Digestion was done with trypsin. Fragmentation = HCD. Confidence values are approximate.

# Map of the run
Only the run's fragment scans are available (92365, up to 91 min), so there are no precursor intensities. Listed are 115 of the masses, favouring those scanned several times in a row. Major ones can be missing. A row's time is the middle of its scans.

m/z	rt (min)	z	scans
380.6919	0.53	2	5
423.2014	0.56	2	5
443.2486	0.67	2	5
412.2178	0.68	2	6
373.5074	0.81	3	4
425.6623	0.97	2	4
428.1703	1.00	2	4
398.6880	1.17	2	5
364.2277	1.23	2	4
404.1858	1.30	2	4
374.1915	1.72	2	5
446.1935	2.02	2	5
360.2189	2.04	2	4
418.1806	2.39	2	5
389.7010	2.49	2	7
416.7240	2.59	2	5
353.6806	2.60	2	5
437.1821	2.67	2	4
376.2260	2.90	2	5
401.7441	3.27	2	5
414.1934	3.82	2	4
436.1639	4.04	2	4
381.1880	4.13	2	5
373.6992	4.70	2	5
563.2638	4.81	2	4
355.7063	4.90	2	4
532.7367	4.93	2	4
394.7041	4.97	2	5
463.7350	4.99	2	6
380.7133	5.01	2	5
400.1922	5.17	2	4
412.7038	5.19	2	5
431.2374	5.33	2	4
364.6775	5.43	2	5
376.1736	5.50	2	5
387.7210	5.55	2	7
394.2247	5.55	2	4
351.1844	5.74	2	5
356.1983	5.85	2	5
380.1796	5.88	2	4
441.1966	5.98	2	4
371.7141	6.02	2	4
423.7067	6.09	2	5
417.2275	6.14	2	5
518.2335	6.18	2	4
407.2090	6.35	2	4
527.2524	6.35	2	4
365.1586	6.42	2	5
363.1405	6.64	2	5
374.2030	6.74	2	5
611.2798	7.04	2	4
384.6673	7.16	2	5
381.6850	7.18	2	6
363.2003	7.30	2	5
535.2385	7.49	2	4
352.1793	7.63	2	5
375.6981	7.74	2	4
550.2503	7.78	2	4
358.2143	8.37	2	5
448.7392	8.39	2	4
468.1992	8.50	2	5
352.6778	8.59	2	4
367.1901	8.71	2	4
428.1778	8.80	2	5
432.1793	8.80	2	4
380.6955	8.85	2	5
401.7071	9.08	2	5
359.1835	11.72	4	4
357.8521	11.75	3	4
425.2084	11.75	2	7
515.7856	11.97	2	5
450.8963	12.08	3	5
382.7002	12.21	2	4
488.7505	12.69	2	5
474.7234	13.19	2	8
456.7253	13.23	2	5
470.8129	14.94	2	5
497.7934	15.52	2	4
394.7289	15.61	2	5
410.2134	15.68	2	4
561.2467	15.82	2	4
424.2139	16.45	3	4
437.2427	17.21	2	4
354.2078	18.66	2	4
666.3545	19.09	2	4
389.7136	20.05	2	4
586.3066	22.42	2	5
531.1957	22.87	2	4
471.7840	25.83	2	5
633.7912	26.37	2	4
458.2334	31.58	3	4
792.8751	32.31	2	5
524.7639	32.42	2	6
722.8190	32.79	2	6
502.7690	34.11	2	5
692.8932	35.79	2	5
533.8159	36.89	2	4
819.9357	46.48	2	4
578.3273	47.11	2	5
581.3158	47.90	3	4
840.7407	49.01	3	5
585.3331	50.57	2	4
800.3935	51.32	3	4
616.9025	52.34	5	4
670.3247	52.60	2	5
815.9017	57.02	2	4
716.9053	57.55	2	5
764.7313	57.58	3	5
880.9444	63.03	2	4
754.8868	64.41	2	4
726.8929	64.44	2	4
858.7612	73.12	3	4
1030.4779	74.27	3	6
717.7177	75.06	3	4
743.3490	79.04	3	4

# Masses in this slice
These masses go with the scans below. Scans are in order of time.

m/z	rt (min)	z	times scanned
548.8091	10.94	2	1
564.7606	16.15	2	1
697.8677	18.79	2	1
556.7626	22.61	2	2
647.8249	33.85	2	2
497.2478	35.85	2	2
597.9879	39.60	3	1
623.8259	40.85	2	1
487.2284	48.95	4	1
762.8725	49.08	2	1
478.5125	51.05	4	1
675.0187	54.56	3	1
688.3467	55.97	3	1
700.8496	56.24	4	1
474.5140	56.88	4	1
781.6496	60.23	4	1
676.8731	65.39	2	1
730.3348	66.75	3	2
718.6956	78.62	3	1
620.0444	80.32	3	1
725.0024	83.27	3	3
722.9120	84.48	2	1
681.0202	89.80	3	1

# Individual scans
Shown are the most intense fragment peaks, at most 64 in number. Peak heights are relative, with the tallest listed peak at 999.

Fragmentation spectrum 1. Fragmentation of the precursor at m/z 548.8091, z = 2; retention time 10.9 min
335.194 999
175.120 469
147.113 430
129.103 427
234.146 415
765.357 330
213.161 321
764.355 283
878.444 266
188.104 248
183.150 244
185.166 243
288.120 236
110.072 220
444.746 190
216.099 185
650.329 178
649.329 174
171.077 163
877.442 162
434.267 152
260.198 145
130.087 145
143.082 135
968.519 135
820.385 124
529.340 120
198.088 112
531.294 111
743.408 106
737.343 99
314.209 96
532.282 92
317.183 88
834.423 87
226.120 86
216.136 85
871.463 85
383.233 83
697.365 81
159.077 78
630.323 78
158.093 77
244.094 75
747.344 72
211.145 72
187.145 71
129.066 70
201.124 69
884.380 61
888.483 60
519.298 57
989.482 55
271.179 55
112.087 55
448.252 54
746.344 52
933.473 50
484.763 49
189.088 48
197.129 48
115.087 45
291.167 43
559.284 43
Fragment annotation: 175.120 y(1)+, 559.284 y(5)+, 630.323 y(6)+, 743.408 y(7)+, 871.463 y(8)+, 968.519 y(9)+, 484.763 y(9)++, 158.093 y(1)-NH3+, 112.087 immonium R-NH3
Possible identities:
1. KPQLAGETPR - fairly high

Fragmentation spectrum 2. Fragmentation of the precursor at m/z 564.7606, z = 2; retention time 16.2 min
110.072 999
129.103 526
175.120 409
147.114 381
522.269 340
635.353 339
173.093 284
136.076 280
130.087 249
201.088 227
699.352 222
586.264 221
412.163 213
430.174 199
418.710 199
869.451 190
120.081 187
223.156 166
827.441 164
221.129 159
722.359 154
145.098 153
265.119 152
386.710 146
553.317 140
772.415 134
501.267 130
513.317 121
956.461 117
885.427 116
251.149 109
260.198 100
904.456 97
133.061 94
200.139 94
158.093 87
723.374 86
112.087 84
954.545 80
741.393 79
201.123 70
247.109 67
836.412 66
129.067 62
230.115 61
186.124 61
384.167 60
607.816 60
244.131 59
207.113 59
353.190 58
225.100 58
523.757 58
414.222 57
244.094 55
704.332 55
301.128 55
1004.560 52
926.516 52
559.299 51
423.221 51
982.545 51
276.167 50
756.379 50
Fragment annotation: 175.120 y(1)+, 276.167 y(2)+, 586.264 y(4)+, 699.352 y(5)+, 836.412 y(6)+, 418.710 y(6)++, 430.174 b(3)+, 158.093 y(1)-NH3+, 522.269 y(4)-CH4SO+, 635.353 y(5)-CH4SO+, 772.415 y(6)-CH4SO+, 386.710 y(6)-CH4SO++, 412.163 b(3)-H2O+, 265.119 a(2)+, 110.072 immonium H, 112.087 immonium R-NH3, 136.076 immonium Y
Possible identities:
1. EYHIYM[+15.9949]TR - high

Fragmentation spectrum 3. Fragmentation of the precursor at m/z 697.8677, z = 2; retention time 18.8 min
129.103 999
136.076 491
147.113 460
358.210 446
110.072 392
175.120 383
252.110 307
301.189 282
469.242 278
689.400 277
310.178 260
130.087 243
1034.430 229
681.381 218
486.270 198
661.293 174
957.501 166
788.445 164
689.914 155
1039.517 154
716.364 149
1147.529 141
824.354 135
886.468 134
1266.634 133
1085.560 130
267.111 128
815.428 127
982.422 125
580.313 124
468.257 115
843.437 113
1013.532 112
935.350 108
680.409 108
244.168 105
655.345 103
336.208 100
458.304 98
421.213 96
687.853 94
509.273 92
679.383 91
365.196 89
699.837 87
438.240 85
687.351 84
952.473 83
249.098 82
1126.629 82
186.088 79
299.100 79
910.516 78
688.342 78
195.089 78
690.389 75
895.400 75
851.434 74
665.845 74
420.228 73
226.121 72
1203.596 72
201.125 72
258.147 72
Fragment annotation: 147.113 y(1)+, 310.178 y(2)+, 438.240 y(3)+, 509.273 y(4)+, 580.313 y(5)+, 679.383 y(6)+, 851.434 y(8)+, 952.473 y(9)+, 1039.517 y(10)+, 1266.634 y(13)+, 716.364 b(8)+, 815.428 b(9)+, 886.468 b(10)+, 957.501 b(11)+, 1085.560 b(12)+, 129.103 y(1)-H2O+, 130.087 y(1)-NH3+, 420.228 y(3)-H2O+, 421.213 y(3)-NH3+, 226.121 b(3)-NH3+, 258.147 GLS internal, 136.076 immonium Y
Possible identities:
1. KGGLSTGDVAAQYK - high

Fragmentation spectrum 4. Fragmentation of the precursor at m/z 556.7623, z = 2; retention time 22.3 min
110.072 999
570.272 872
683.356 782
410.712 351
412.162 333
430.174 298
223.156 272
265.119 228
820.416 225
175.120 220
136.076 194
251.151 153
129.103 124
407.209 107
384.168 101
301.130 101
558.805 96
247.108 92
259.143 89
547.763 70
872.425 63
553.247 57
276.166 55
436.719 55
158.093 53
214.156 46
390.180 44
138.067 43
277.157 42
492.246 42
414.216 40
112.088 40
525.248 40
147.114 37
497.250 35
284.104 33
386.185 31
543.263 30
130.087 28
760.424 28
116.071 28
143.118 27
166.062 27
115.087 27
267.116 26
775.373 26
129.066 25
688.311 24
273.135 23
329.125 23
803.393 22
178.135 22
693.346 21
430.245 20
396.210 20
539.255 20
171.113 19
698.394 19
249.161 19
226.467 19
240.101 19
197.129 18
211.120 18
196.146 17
Compared with scan 2, this peptide measures about 16.00 Da lighter. Recurring here: that scan's b(3)+, y(1)+ and y(2)+. Moved by the same mass, divided by the ion's charge: scan 2's y(4)+ to 570.272, y(5)+ to 683.356, y(6)+ to 820.416, y(6)++ to 410.712.
Fragment annotation: 175.120 y(1)+, 276.166 y(2)+, 407.209 y(3)+, 570.272 y(4)+, 683.356 y(5)+, 820.416 y(6)+, 410.712 y(6)++, 492.246 y(7)++, 430.174 b(3)+, 543.263 b(4)+, 158.093 y(1)-NH3+, 259.143 y(2)-NH3+, 390.180 y(3)-NH3+, 553.247 y(4)-NH3+, 803.393 y(6)-NH3+, 412.162 b(3)-H2O+, 525.248 b(4)-H2O+, 688.311 b(5)-H2O+, 265.119 a(2)+, 547.763 parent-H2O++, 223.156 HI-CO internal, 249.161 IY-CO internal, 251.151 HI internal, 273.135 YH-CO internal, 277.157 IY internal, 301.130 YH internal, 414.216 YHI internal, 110.072 immonium H, 112.088 immonium R-NH3, 136.076 immonium Y
Possible identities:
1. EYHIYMTR - high

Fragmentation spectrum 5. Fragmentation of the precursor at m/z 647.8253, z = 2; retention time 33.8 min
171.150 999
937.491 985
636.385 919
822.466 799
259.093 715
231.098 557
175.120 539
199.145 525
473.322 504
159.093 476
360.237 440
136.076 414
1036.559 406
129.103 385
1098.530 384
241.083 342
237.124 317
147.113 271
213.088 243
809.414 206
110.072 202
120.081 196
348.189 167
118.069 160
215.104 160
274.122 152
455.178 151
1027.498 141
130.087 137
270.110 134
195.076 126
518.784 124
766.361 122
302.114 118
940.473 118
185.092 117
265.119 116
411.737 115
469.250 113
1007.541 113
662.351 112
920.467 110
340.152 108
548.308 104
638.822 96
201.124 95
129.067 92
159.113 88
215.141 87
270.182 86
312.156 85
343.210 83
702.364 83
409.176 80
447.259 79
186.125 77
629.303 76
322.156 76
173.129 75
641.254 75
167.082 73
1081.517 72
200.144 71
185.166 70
Fragment annotation: 175.120 y(1)+, 360.237 y(3)+, 473.322 y(4)+, 636.385 y(5)+, 822.466 y(6)+, 411.737 y(6)++, 937.491 y(7)+, 469.250 y(7)++, 1036.559 y(8)+, 518.784 y(8)++, 259.093 b(2)+, 343.210 y(3)-NH3+, 920.467 y(7)-NH3+, 241.083 b(2)-H2O+, 340.152 b(3)-H2O+, 455.178 b(4)-H2O+, 641.254 b(5)-H2O+, 231.098 a(2)+, 638.822 parent-H2O++, 186.125 GK internal, 215.104 VD internal, 274.122 DW-CO internal, 302.114 DW internal, 136.076 immonium Y, 159.093 immonium W
Possible identities:
1. EEVDWYLGKR - high

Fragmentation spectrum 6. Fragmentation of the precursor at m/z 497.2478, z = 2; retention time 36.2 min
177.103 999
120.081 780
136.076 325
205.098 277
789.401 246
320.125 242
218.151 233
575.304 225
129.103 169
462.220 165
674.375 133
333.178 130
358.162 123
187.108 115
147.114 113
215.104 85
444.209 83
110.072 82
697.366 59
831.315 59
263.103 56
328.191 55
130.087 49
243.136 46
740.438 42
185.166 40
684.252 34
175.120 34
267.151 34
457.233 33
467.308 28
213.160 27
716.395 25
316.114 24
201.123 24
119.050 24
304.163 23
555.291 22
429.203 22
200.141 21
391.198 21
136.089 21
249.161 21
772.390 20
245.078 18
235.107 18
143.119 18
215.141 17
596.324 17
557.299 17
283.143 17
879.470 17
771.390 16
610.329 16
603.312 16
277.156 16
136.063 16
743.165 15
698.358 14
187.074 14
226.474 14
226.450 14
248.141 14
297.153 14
Fragment annotation: 147.114 y(1)+, 218.151 y(2)+, 333.178 y(3)+, 462.220 y(4)+, 575.304 y(5)+, 674.375 y(6)+, 789.401 y(7)+, 205.098 b(2)+, 320.125 b(3)+, 129.103 y(1)-H2O+, 130.087 y(1)-NH3+, 200.141 y(2)-H2O+, 201.123 y(2)-NH3+, 444.209 y(4)-H2O+, 557.299 y(5)-H2O+, 771.390 y(7)-H2O+, 177.103 a(2)+, 185.166 VI-CO internal, 187.074 DA internal, 187.108 DV-CO internal, 213.160 VI internal, 215.104 DV internal, 215.141 IE-CO internal, 235.107 FD-CO internal, 243.136 IE internal, 245.078 ED internal, 263.103 FD internal, 316.114 EDA internal, 328.191 DVI internal, 358.162 IED internal, 457.233 DVIE internal, 120.081 immonium F
Possible identities:
1. GFDVIEDAK - high

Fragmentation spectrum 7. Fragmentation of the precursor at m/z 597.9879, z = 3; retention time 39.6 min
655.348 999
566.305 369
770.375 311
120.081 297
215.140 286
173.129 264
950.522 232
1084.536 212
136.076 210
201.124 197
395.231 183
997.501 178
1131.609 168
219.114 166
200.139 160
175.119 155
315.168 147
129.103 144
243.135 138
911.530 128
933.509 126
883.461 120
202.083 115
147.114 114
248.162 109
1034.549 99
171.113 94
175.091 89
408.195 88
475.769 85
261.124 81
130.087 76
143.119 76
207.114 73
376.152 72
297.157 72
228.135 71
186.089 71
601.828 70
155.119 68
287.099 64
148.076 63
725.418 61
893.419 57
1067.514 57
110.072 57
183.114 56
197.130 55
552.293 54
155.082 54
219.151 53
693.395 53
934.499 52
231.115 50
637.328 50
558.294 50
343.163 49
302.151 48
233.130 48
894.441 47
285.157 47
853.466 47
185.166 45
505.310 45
Fragment annotation: 175.119 y(1)+, 505.310 y(4)+, 933.509 y(8)+, 1034.549 y(9)+, 1131.609 y(10)+, 566.305 y(10)++, 601.828 y(11)++, 243.135 b(2)+, 215.140 a(2)+, 120.081 immonium F
Possible identities:
1. EIVFTAPTGEEITTKR - fairly high

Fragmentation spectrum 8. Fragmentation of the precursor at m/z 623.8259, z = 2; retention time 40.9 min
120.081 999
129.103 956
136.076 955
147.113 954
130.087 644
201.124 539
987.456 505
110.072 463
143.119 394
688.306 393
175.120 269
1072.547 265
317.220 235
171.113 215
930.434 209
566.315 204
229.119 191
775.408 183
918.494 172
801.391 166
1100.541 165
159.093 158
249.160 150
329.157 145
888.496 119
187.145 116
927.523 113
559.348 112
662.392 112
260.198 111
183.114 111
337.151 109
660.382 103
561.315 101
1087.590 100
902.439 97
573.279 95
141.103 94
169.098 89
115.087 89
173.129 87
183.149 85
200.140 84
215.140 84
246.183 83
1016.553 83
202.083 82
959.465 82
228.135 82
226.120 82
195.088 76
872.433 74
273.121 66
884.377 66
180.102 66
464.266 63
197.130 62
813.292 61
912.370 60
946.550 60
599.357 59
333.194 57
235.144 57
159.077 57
Fragment annotation: 147.113 y(1)+, 260.198 y(2)+, 317.220 y(3)+, 559.348 y(5)+, 918.494 y(8)+, 566.315 y(10)++, 329.157 b(3)+, 573.279 b(5)+, 688.306 b(6)+, 801.391 b(7)+, 930.434 b(8)+, 987.456 b(9)+, 1100.541 b(10)+, 129.103 y(1)-H2O+, 130.087 y(1)-NH3+, 902.439 a(8)+, 959.465 a(9)+, 1072.547 a(10)+, 120.081 immonium F
Possible identities:
1. DGRPFDLEGLK - high

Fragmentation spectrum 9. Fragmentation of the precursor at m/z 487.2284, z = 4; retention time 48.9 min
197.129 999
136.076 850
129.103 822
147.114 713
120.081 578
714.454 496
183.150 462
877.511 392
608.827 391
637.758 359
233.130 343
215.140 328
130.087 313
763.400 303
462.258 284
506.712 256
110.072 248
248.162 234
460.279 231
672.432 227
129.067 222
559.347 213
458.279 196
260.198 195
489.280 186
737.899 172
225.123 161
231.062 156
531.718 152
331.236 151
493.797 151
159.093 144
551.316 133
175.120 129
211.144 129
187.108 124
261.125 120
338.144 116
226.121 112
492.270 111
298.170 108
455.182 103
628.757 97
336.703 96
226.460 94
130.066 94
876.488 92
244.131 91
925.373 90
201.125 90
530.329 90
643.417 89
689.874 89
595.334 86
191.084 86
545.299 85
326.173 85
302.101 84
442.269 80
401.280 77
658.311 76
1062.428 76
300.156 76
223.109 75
Fragment annotation: 147.114 y(1)+, 248.162 y(2)+, 462.258 y(4)+, 336.703 y(6)++, 506.712 b(8)++, 338.144 b(8)+++, 637.758 b(10)++, 129.103 y(1)-H2O+, 130.087 y(1)-NH3+, 628.757 b(10)-H2O++, 326.173 DPL internal, 110.072 immonium H, 120.081 immonium F
Possible identities:
1. PDHEDRFDFDPLDVTK - fairly high

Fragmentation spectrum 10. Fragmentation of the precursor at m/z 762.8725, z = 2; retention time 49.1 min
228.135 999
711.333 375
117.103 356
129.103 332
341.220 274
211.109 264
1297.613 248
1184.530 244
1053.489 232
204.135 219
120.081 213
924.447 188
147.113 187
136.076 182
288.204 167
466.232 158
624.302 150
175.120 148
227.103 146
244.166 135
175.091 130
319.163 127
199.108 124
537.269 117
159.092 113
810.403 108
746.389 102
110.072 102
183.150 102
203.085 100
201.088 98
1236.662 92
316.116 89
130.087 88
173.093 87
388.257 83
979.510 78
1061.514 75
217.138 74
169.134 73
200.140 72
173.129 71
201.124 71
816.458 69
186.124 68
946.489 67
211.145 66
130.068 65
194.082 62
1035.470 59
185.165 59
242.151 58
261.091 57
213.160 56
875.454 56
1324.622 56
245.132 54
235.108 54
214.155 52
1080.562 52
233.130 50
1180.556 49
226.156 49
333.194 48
Fragment annotation: 147.113 y(1)+, 204.135 y(2)+, 319.163 y(3)+, 466.232 y(4)+, 537.269 y(5)+, 624.302 y(6)+, 711.333 y(7)+, 810.403 y(8)+, 924.447 y(9)+, 1053.489 y(10)+, 1184.530 y(11)+, 1297.613 y(12)+, 228.135 b(2)+, 341.220 b(3)+, 129.103 y(1)-H2O+, 130.087 y(1)-NH3+, 186.124 y(2)-H2O+, 1035.470 y(10)-H2O+, 211.109 b(2)-NH3+, 200.140 a(2)+, 214.155 QL-CO internal, 217.138 LM-CO internal, 242.151 QL internal, 245.132 LM internal, 261.091 ME internal, 120.081 immonium F
Possible identities:
1. VQLMENVSSAFDGK - high

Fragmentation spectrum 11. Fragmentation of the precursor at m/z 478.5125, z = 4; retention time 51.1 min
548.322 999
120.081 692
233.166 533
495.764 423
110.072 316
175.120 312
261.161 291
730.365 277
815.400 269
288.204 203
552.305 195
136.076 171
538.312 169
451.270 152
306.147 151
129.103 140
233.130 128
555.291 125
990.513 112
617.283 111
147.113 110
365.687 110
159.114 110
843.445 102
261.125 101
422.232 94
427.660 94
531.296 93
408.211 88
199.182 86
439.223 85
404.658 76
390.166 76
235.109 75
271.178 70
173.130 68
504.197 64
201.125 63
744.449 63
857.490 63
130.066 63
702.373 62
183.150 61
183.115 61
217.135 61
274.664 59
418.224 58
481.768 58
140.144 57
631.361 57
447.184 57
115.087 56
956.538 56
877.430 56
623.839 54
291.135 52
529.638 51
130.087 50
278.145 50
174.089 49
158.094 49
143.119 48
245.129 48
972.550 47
Fragment annotation: 175.120 y(1)+, 288.204 y(2)+, 451.270 y(3)+, 548.322 y(4)+, 274.664 y(4)++, 261.161 b(2)+, 990.513 b(8)+, 495.764 b(8)++, 552.305 b(9)++, 158.094 y(1)-NH3+, 271.178 y(2)-NH3+, 531.296 y(4)-NH3+, 631.361 y(5)-CH4SO+, 744.449 y(6)-CH4SO+, 972.550 y(8)-CH4SO+, 233.166 a(2)+, 261.125 LM[+15.9949] internal, 504.197 NHHD internal, 110.072 immonium H, 120.081 immonium F, 136.076 immonium Y
Possible identities:
1. LFILNHHDILM[+15.9949]PYLR - high

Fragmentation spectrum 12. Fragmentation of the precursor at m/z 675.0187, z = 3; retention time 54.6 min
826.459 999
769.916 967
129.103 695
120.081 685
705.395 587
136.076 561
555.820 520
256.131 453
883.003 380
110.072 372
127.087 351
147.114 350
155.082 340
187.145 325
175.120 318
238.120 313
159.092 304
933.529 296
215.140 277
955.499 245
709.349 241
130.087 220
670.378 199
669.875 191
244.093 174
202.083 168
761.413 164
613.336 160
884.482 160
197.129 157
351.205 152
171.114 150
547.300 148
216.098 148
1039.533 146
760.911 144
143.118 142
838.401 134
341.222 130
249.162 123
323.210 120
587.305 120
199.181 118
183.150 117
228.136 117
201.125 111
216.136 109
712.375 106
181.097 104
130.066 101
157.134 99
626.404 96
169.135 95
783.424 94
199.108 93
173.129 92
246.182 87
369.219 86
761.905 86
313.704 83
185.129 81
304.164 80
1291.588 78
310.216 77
Fragment annotation: 175.120 y(1)+, 304.164 y(2)+, 709.349 y(5)+, 838.401 y(6)+, 1291.588 y(10)+, 215.140 b(2)+, 197.129 b(2)-H2O+, 310.216 b(3)-H2O+, 187.145 a(2)+, 136.076 immonium Y
Possible identities:
1. ITLYLKD[-18.0106]DQLEYLEER - very low
2. ITLYLKDD[-18.0106]QLEYLEER - very low

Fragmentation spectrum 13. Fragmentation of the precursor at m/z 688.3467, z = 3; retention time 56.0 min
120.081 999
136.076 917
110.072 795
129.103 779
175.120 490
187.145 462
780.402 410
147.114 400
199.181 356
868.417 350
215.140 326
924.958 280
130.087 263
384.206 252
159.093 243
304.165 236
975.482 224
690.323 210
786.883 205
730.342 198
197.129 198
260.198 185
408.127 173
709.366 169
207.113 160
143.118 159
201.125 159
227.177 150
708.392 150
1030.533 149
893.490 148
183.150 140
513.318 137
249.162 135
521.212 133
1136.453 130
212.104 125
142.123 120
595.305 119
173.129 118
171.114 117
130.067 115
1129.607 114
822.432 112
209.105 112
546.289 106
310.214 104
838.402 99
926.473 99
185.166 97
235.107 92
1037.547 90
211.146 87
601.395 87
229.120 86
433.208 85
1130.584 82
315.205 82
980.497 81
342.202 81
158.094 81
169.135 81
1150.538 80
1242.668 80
Fragment annotation: 175.120 y(1)+, 304.165 y(2)+, 433.208 y(3)+, 546.289 y(4)+, 838.402 y(6)+, 730.342 y(11)++, 786.883 y(12)++, 868.417 y(13)++, 924.958 y(14)++, 975.482 y(15)++, 215.140 b(2)+, 158.094 y(1)-NH3+, 197.129 b(2)-H2O+, 310.214 b(3)-H2O+, 187.145 a(2)+, 136.076 immonium Y
Possible identities:
1. ITLYLKDDQLEYLEER with a sodium ion in place of a proton (+21.982 Da) (unlocalised) - fairly high

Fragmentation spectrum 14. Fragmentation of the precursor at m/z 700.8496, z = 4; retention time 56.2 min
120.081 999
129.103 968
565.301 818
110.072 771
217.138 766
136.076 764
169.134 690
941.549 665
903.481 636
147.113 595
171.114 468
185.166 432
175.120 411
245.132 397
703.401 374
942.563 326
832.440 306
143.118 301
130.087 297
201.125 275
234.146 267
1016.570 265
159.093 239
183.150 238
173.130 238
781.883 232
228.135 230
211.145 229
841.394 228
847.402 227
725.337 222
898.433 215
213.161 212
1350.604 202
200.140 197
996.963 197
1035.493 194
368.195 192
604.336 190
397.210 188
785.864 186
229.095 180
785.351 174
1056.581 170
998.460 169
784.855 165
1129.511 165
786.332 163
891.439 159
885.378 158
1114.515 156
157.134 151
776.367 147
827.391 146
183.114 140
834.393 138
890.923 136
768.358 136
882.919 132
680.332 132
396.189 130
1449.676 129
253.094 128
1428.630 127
Fragment annotation: 175.120 y(1)+, 941.549 y(8)+, 1056.581 y(9)+, 245.132 b(2)+, 217.138 a(2)+, 110.072 immonium H
Possible identities:
1. LMIVSDLDHTMVDHHDPENLSLLR - low

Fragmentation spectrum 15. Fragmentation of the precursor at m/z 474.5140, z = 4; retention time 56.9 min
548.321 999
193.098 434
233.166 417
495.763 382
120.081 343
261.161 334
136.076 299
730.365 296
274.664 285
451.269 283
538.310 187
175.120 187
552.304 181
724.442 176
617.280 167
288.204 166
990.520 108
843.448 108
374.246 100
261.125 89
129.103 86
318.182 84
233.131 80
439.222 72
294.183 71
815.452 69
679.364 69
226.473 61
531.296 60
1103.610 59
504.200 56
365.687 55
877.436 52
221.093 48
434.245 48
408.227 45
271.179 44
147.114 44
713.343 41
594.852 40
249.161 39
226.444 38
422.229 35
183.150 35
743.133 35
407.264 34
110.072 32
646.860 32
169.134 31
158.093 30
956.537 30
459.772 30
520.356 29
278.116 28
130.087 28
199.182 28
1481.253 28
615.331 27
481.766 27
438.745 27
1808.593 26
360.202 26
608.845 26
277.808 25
Against scan 11, this peptide measures about 15.99 Da lighter. Recurring here: that scan's b(8)+, b(8)++, b(9)++, y(1)+, y(2)+, y(3)+, y(4)+ and y(4)++.
Fragment annotation: 175.120 y(1)+, 288.204 y(2)+, 451.269 y(3)+, 548.321 y(4)+, 274.664 y(4)++, 679.364 y(5)+, 261.161 b(2)+, 374.246 b(3)+, 990.520 b(8)+, 495.763 b(8)++, 1103.610 b(9)+, 552.304 b(9)++, 608.845 b(10)++, 158.093 y(1)-NH3+, 271.179 y(2)-NH3+, 434.245 y(3)-NH3+, 531.296 y(4)-NH3+, 233.166 a(2)+, 233.131 PY-CO internal, 261.125 PY internal, 504.200 NHHD internal, 110.072 immonium H, 120.081 immonium F, 136.076 immonium Y
Possible identities:
1. LFILNHHDILMPYLR - high

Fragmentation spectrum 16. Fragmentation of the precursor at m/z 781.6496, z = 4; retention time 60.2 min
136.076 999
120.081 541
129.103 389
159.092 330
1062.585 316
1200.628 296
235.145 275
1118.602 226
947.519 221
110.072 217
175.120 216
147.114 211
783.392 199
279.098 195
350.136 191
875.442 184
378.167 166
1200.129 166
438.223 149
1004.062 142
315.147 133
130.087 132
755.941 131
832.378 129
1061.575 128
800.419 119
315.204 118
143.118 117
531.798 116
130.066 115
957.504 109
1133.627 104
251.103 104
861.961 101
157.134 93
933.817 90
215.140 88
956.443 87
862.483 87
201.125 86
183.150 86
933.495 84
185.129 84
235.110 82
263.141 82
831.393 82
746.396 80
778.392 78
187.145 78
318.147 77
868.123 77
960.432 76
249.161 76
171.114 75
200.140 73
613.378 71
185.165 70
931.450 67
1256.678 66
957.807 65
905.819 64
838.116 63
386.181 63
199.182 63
Fragment annotation: 147.114 y(1)+, 755.941 y(14)++, 947.519 y(18)++, 1004.062 y(19)++, 1061.575 y(20)++, 1118.602 y(21)++, 1200.129 y(22)++, 800.419 y(22)+++, 1256.678 y(23)++, 838.116 y(23)+++, 263.141 b(2)+, 378.167 b(3)+, 129.103 y(1)-H2O+, 130.087 y(1)-NH3+, 235.145 a(2)+, 350.136 DYA internal, 136.076 immonium Y, 1200.628 y(22)++ isotope
Possible identities:
1. VYDYALYNDLGNPDLREDLARPVLGGSK - fairly high

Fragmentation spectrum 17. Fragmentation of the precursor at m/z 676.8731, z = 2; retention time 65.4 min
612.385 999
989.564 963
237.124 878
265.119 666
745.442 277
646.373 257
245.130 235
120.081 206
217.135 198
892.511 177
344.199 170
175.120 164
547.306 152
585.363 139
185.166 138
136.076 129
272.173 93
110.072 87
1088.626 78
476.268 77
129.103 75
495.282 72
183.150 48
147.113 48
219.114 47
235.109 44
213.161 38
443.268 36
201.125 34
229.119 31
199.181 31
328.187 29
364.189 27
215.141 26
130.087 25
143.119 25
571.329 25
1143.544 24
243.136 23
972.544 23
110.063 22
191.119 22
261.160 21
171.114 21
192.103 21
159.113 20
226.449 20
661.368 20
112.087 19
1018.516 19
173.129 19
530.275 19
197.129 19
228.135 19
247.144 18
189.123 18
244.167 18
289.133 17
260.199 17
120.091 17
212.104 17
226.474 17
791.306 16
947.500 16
Fragment annotation: 175.120 y(1)+, 476.268 y(4)+, 547.306 y(5)+, 646.373 y(6)+, 745.442 y(7)+, 892.511 y(8)+, 989.564 y(9)+, 495.282 y(9)++, 1088.626 y(10)+, 265.119 b(2)+, 364.189 b(3)+, 289.133 y(2)-NH3+, 530.275 y(5)-NH3+, 972.544 y(9)-NH3+, 237.124 a(2)+, 143.119 VA-CO internal, 171.114 VA internal, 197.129 VP internal, 217.135 PF-CO internal, 228.135 VAG internal, 245.130 PF internal, 247.144 FV internal, 344.199 VPF internal, 443.268 VPFV internal, 571.329 PFVVAG internal, 112.087 immonium R-NH3, 120.081 immonium F, 136.076 immonium Y
Possible identities:
1. TYVPFVVAGIMR - high

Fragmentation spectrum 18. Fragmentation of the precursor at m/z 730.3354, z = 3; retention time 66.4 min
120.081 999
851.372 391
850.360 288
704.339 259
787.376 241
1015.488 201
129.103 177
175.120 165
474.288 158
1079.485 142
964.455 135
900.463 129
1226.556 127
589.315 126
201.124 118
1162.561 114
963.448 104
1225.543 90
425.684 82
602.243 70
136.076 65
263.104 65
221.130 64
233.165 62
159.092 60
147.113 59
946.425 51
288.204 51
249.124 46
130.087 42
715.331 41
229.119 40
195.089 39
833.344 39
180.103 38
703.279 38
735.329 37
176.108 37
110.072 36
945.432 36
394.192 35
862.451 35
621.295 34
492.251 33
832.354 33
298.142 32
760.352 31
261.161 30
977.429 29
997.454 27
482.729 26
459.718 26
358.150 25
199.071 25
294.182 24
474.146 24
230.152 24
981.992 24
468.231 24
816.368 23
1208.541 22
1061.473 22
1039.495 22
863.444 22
Fragment annotation: 175.120 y(1)+, 288.204 y(2)+, 474.288 y(3)+, 589.315 y(4)+, 704.339 y(5)+, 851.372 y(6)+, 964.455 y(7)+, 482.729 y(7)++, 1079.485 y(8)+, 1226.556 y(9)+, 249.124 b(2)+, 492.251 b(4)+, 621.295 b(5)+, 735.329 b(6)+, 850.360 b(7)+, 425.684 b(7)++, 963.448 b(8)+, 1225.543 b(10)+, 787.376 y(6)-CH4SO+, 900.463 y(7)-CH4SO+, 1015.488 y(8)-CH4SO+, 1061.473 y(8)-H2O+, 1162.561 y(9)-CH4SO+, 1208.541 y(9)-H2O+, 832.354 b(7)-H2O+, 833.344 b(7)-NH3+, 945.432 b(8)-H2O+, 946.425 b(8)-NH3+, 221.130 a(2)+, 201.124 DL-CO internal, 229.119 DL internal, 230.152 TK internal, 233.165 LF-CO internal, 261.161 LF internal, 263.104 FD internal, 474.146 DEND internal, 120.081 immonium F, 159.092 immonium W
Possible identities:
1. FTKDENDLFDIM[+15.9949]DDWLR - high

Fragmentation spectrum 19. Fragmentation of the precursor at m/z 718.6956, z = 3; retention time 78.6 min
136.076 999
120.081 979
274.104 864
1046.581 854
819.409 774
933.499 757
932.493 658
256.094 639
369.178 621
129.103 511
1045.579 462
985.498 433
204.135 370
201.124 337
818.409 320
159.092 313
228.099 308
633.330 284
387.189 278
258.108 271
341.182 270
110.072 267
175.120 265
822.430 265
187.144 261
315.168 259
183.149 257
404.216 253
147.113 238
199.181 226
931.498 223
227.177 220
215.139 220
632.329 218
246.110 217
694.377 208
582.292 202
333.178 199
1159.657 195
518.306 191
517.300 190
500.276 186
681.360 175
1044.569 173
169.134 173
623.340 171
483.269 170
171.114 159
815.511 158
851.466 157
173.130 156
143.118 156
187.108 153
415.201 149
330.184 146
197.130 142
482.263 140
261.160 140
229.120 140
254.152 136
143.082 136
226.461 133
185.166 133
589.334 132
Fragment annotation: 175.120 y(1)+, 623.340 y(5)+, 694.377 y(6)+, 822.430 y(7)+, 985.498 y(8)+, 143.082 b(2)+, 258.108 b(3)+, 120.081 immonium F, 136.076 immonium Y
Possible identities:
1. AADVADVTVNNVYQAMGFLR - fairly high

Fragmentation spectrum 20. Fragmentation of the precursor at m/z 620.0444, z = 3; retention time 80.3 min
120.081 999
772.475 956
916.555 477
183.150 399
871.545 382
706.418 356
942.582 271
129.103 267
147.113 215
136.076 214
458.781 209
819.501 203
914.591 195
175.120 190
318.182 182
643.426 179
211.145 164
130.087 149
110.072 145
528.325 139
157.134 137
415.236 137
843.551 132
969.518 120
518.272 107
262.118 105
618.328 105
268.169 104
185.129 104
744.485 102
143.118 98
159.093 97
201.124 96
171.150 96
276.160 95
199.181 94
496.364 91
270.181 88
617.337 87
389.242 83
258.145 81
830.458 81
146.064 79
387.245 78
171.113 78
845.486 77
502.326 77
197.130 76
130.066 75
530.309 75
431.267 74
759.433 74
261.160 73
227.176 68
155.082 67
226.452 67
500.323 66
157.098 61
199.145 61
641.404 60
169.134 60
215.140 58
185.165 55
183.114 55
Fragment annotation: 147.113 y(1)+, 276.160 y(2)+, 389.242 y(3)+, 502.326 y(4)+, 706.418 y(6)+, 819.501 y(7)+, 916.555 y(8)+, 458.781 y(8)++, 496.364 b(4)+, 643.426 b(5)+, 772.475 b(6)+, 871.545 b(7)+, 942.582 b(8)+, 129.103 y(1)-H2O+, 130.087 y(1)-NH3+, 258.145 y(2)-H2O+, 130.066 y(2)-NH3++, 744.485 a(6)+, 843.551 a(7)+, 914.591 a(8)+, 143.118 VA-CO internal, 171.113 VA internal, 183.150 PL-CO internal, 199.181 LL-CO internal, 211.145 PL internal, 227.176 LL internal, 261.160 LF internal, 268.169 VAP internal, 318.182 LGF internal, 415.236 PLGF internal, 431.267 LGFL internal, 641.404 PLGFLI internal, 120.081 immonium F
Possible identities:
1. LRLLFEVAPLGFLIEK - high

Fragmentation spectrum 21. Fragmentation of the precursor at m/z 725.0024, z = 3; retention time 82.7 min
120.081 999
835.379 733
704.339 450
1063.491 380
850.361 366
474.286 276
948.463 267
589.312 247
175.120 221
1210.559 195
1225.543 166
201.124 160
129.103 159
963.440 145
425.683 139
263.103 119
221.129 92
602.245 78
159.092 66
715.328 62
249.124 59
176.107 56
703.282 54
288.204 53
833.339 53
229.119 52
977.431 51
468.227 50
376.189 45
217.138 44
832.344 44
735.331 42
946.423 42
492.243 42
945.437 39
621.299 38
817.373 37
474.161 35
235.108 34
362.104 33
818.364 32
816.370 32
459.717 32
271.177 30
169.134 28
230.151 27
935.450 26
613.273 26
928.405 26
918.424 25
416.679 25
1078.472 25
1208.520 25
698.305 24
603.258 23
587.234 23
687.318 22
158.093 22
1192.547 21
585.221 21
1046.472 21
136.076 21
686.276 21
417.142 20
Relative to scan 18, the neutral mass is about 16.00 Da lighter. Recurring here: that scan's b(7)++, b(8)+, b(10)+, y(1)+, y(2)+, y(3)+, y(4)+ and y(5)+. Moved by the same mass: that scan's y(6)+ to 835.379, y(7)+ to 948.463, y(8)+ to 1063.491, y(9)+ to 1210.559.
Fragment annotation: 175.120 y(1)+, 288.204 y(2)+, 474.286 y(3)+, 589.312 y(4)+, 704.339 y(5)+, 835.379 y(6)+, 948.463 y(7)+, 1063.491 y(8)+, 1210.559 y(9)+, 249.124 b(2)+, 492.243 b(4)+, 735.331 b(6)+, 850.361 b(7)+, 425.683 b(7)++, 963.440 b(8)+, 1225.543 b(10)+, 613.273 b(10)++, 158.093 y(1)-NH3+, 271.177 y(2)-NH3+, 687.318 y(5)-NH3+, 817.373 y(6)-H2O+, 1046.472 y(8)-NH3+, 1192.547 y(9)-H2O+, 832.344 b(7)-H2O+, 833.339 b(7)-NH3+, 416.679 b(7)-H2O++, 945.437 b(8)-H2O+, 946.423 b(8)-NH3+, 1208.520 b(10)-NH3+, 221.129 a(2)+, 935.450 a(8)+, 201.124 DL-CO internal, 229.119 DL internal, 230.151 TK internal, 235.108 FD-CO internal, 263.103 FD internal, 362.104 MDD internal, 376.189 DLF internal, 417.142 DDW internal, 120.081 immonium F, 159.092 immonium W
Possible identities:
1. FTKDENDLFDIMDDWLR - high

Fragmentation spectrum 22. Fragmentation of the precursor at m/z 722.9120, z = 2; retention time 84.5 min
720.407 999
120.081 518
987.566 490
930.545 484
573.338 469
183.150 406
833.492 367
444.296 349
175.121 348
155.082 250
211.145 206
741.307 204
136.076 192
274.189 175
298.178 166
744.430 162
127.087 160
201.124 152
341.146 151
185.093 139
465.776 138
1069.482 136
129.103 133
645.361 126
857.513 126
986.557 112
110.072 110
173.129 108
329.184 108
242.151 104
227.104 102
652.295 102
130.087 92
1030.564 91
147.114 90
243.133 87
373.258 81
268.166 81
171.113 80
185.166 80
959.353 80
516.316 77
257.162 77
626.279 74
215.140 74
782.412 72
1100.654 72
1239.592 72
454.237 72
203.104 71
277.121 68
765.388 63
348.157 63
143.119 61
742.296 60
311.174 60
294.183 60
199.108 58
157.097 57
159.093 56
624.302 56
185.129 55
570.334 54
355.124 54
Fragment annotation: 147.114 y(1)+, 294.183 y(2)+, 570.334 y(4)+, 1030.564 y(8)+, 203.104 b(2)+, 129.103 y(1)-H2O+, 130.087 y(1)-NH3+, 185.093 b(2)-H2O+, 298.178 b(3)-H2O+, 120.081 immonium F, 136.076 immonium Y
Possible identities:
1. TTLVFALEYLFK - medium
Looks chimeric with: AGLSPENLGDDLGPLFEAVVR [z=3] - 175.121 y(1)+, 242.151 b(3)+, 274.189 y(2)+, 329.184 b(4)+, 373.258 y(3)+, 444.296 y(4)+, 573.338 y(5)+, 720.407 y(6)+, 782.412 b(8)+, 833.492 y(7)+, 930.545 y(8)+, 987.566 y(9)+, 1069.482 b(11)+, 1100.654 y(10)+, 1239.592 b(13)+

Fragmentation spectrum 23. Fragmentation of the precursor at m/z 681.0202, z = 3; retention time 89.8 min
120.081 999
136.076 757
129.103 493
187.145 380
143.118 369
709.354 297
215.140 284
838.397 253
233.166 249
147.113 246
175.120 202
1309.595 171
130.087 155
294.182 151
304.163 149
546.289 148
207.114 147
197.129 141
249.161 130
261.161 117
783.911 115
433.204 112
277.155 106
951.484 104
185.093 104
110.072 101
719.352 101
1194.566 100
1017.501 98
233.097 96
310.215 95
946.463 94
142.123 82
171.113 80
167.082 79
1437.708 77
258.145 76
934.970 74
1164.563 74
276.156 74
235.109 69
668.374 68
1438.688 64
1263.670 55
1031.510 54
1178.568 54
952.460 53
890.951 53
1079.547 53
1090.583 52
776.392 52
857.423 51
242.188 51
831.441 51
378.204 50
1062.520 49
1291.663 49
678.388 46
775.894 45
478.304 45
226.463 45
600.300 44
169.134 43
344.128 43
Compared with scan 13, this peptide measures about 21.98 Da lighter. The peaks in common include scan 13's b(2)+, y(1)+, y(2)+, y(3)+, y(4)+ and y(6)+. Shifted by that mass, divided by the ion's charge: scan 13's y(11)++ to 719.352, y(12)++ to 775.894, y(13)++ to 857.423.
Fragment annotation: 175.120 y(1)+, 304.163 y(2)+, 433.204 y(3)+, 546.289 y(4)+, 709.354 y(5)+, 838.397 y(6)+, 951.484 y(7)+, 1079.547 y(8)+, 1194.566 y(9)+, 1309.595 y(10)+, 719.352 y(11)++, 775.894 y(12)++, 857.423 y(13)++, 215.140 b(2)+, 1090.583 b(9)+, 1062.520 y(8)-NH3+, 197.129 b(2)-H2O+, 310.215 b(3)-H2O+, 187.145 a(2)+, 242.188 LK internal, 249.161 LY-CO internal, 277.155 LY internal, 378.204 TLY internal, 136.076 immonium Y, 776.392 y(12)++ isotope
Possible identities:
1. ITLYLKDDQLEYLEER - high

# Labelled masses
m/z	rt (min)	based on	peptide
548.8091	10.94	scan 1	KPQLAGETPR
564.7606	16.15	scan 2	EYHIYM[+15.9949]TR
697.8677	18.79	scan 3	KGGLSTGDVAAQYK
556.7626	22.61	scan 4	EYHIYMTR
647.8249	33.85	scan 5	EEVDWYLGKR
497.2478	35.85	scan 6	GFDVIEDAK
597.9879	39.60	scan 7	EIVFTAPTGEEITTKR
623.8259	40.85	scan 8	DGRPFDLEGLK
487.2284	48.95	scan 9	PDHEDRFDFDPLDVTK
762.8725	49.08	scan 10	VQLMENVSSAFDGK
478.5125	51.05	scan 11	LFILNHHDILM[+15.9949]PYLR
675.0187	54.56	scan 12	ITLYLKD[-18.0106]DQLEYLEER (only a guess)
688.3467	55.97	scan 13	ITLYLKDDQLEYLEER plus a sodium ion in place of a proton (+21.982 Da), site not determined
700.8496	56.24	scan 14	LMIVSDLDHTMVDHHDPENLSLLR (uncertain)
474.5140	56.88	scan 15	LFILNHHDILMPYLR
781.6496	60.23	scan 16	VYDYALYNDLGNPDLREDLARPVLGGSK
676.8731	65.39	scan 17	TYVPFVVAGIMR
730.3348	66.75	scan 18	FTKDENDLFDIM[+15.9949]DDWLR
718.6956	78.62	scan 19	AADVADVTVNNVYQAMGFLR
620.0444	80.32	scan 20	LRLLFEVAPLGFLIEK
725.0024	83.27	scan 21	FTKDENDLFDIMDDWLR
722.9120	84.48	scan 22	TTLVFALEYLFK (uncertain)
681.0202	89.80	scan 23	ITLYLKDDQLEYLEER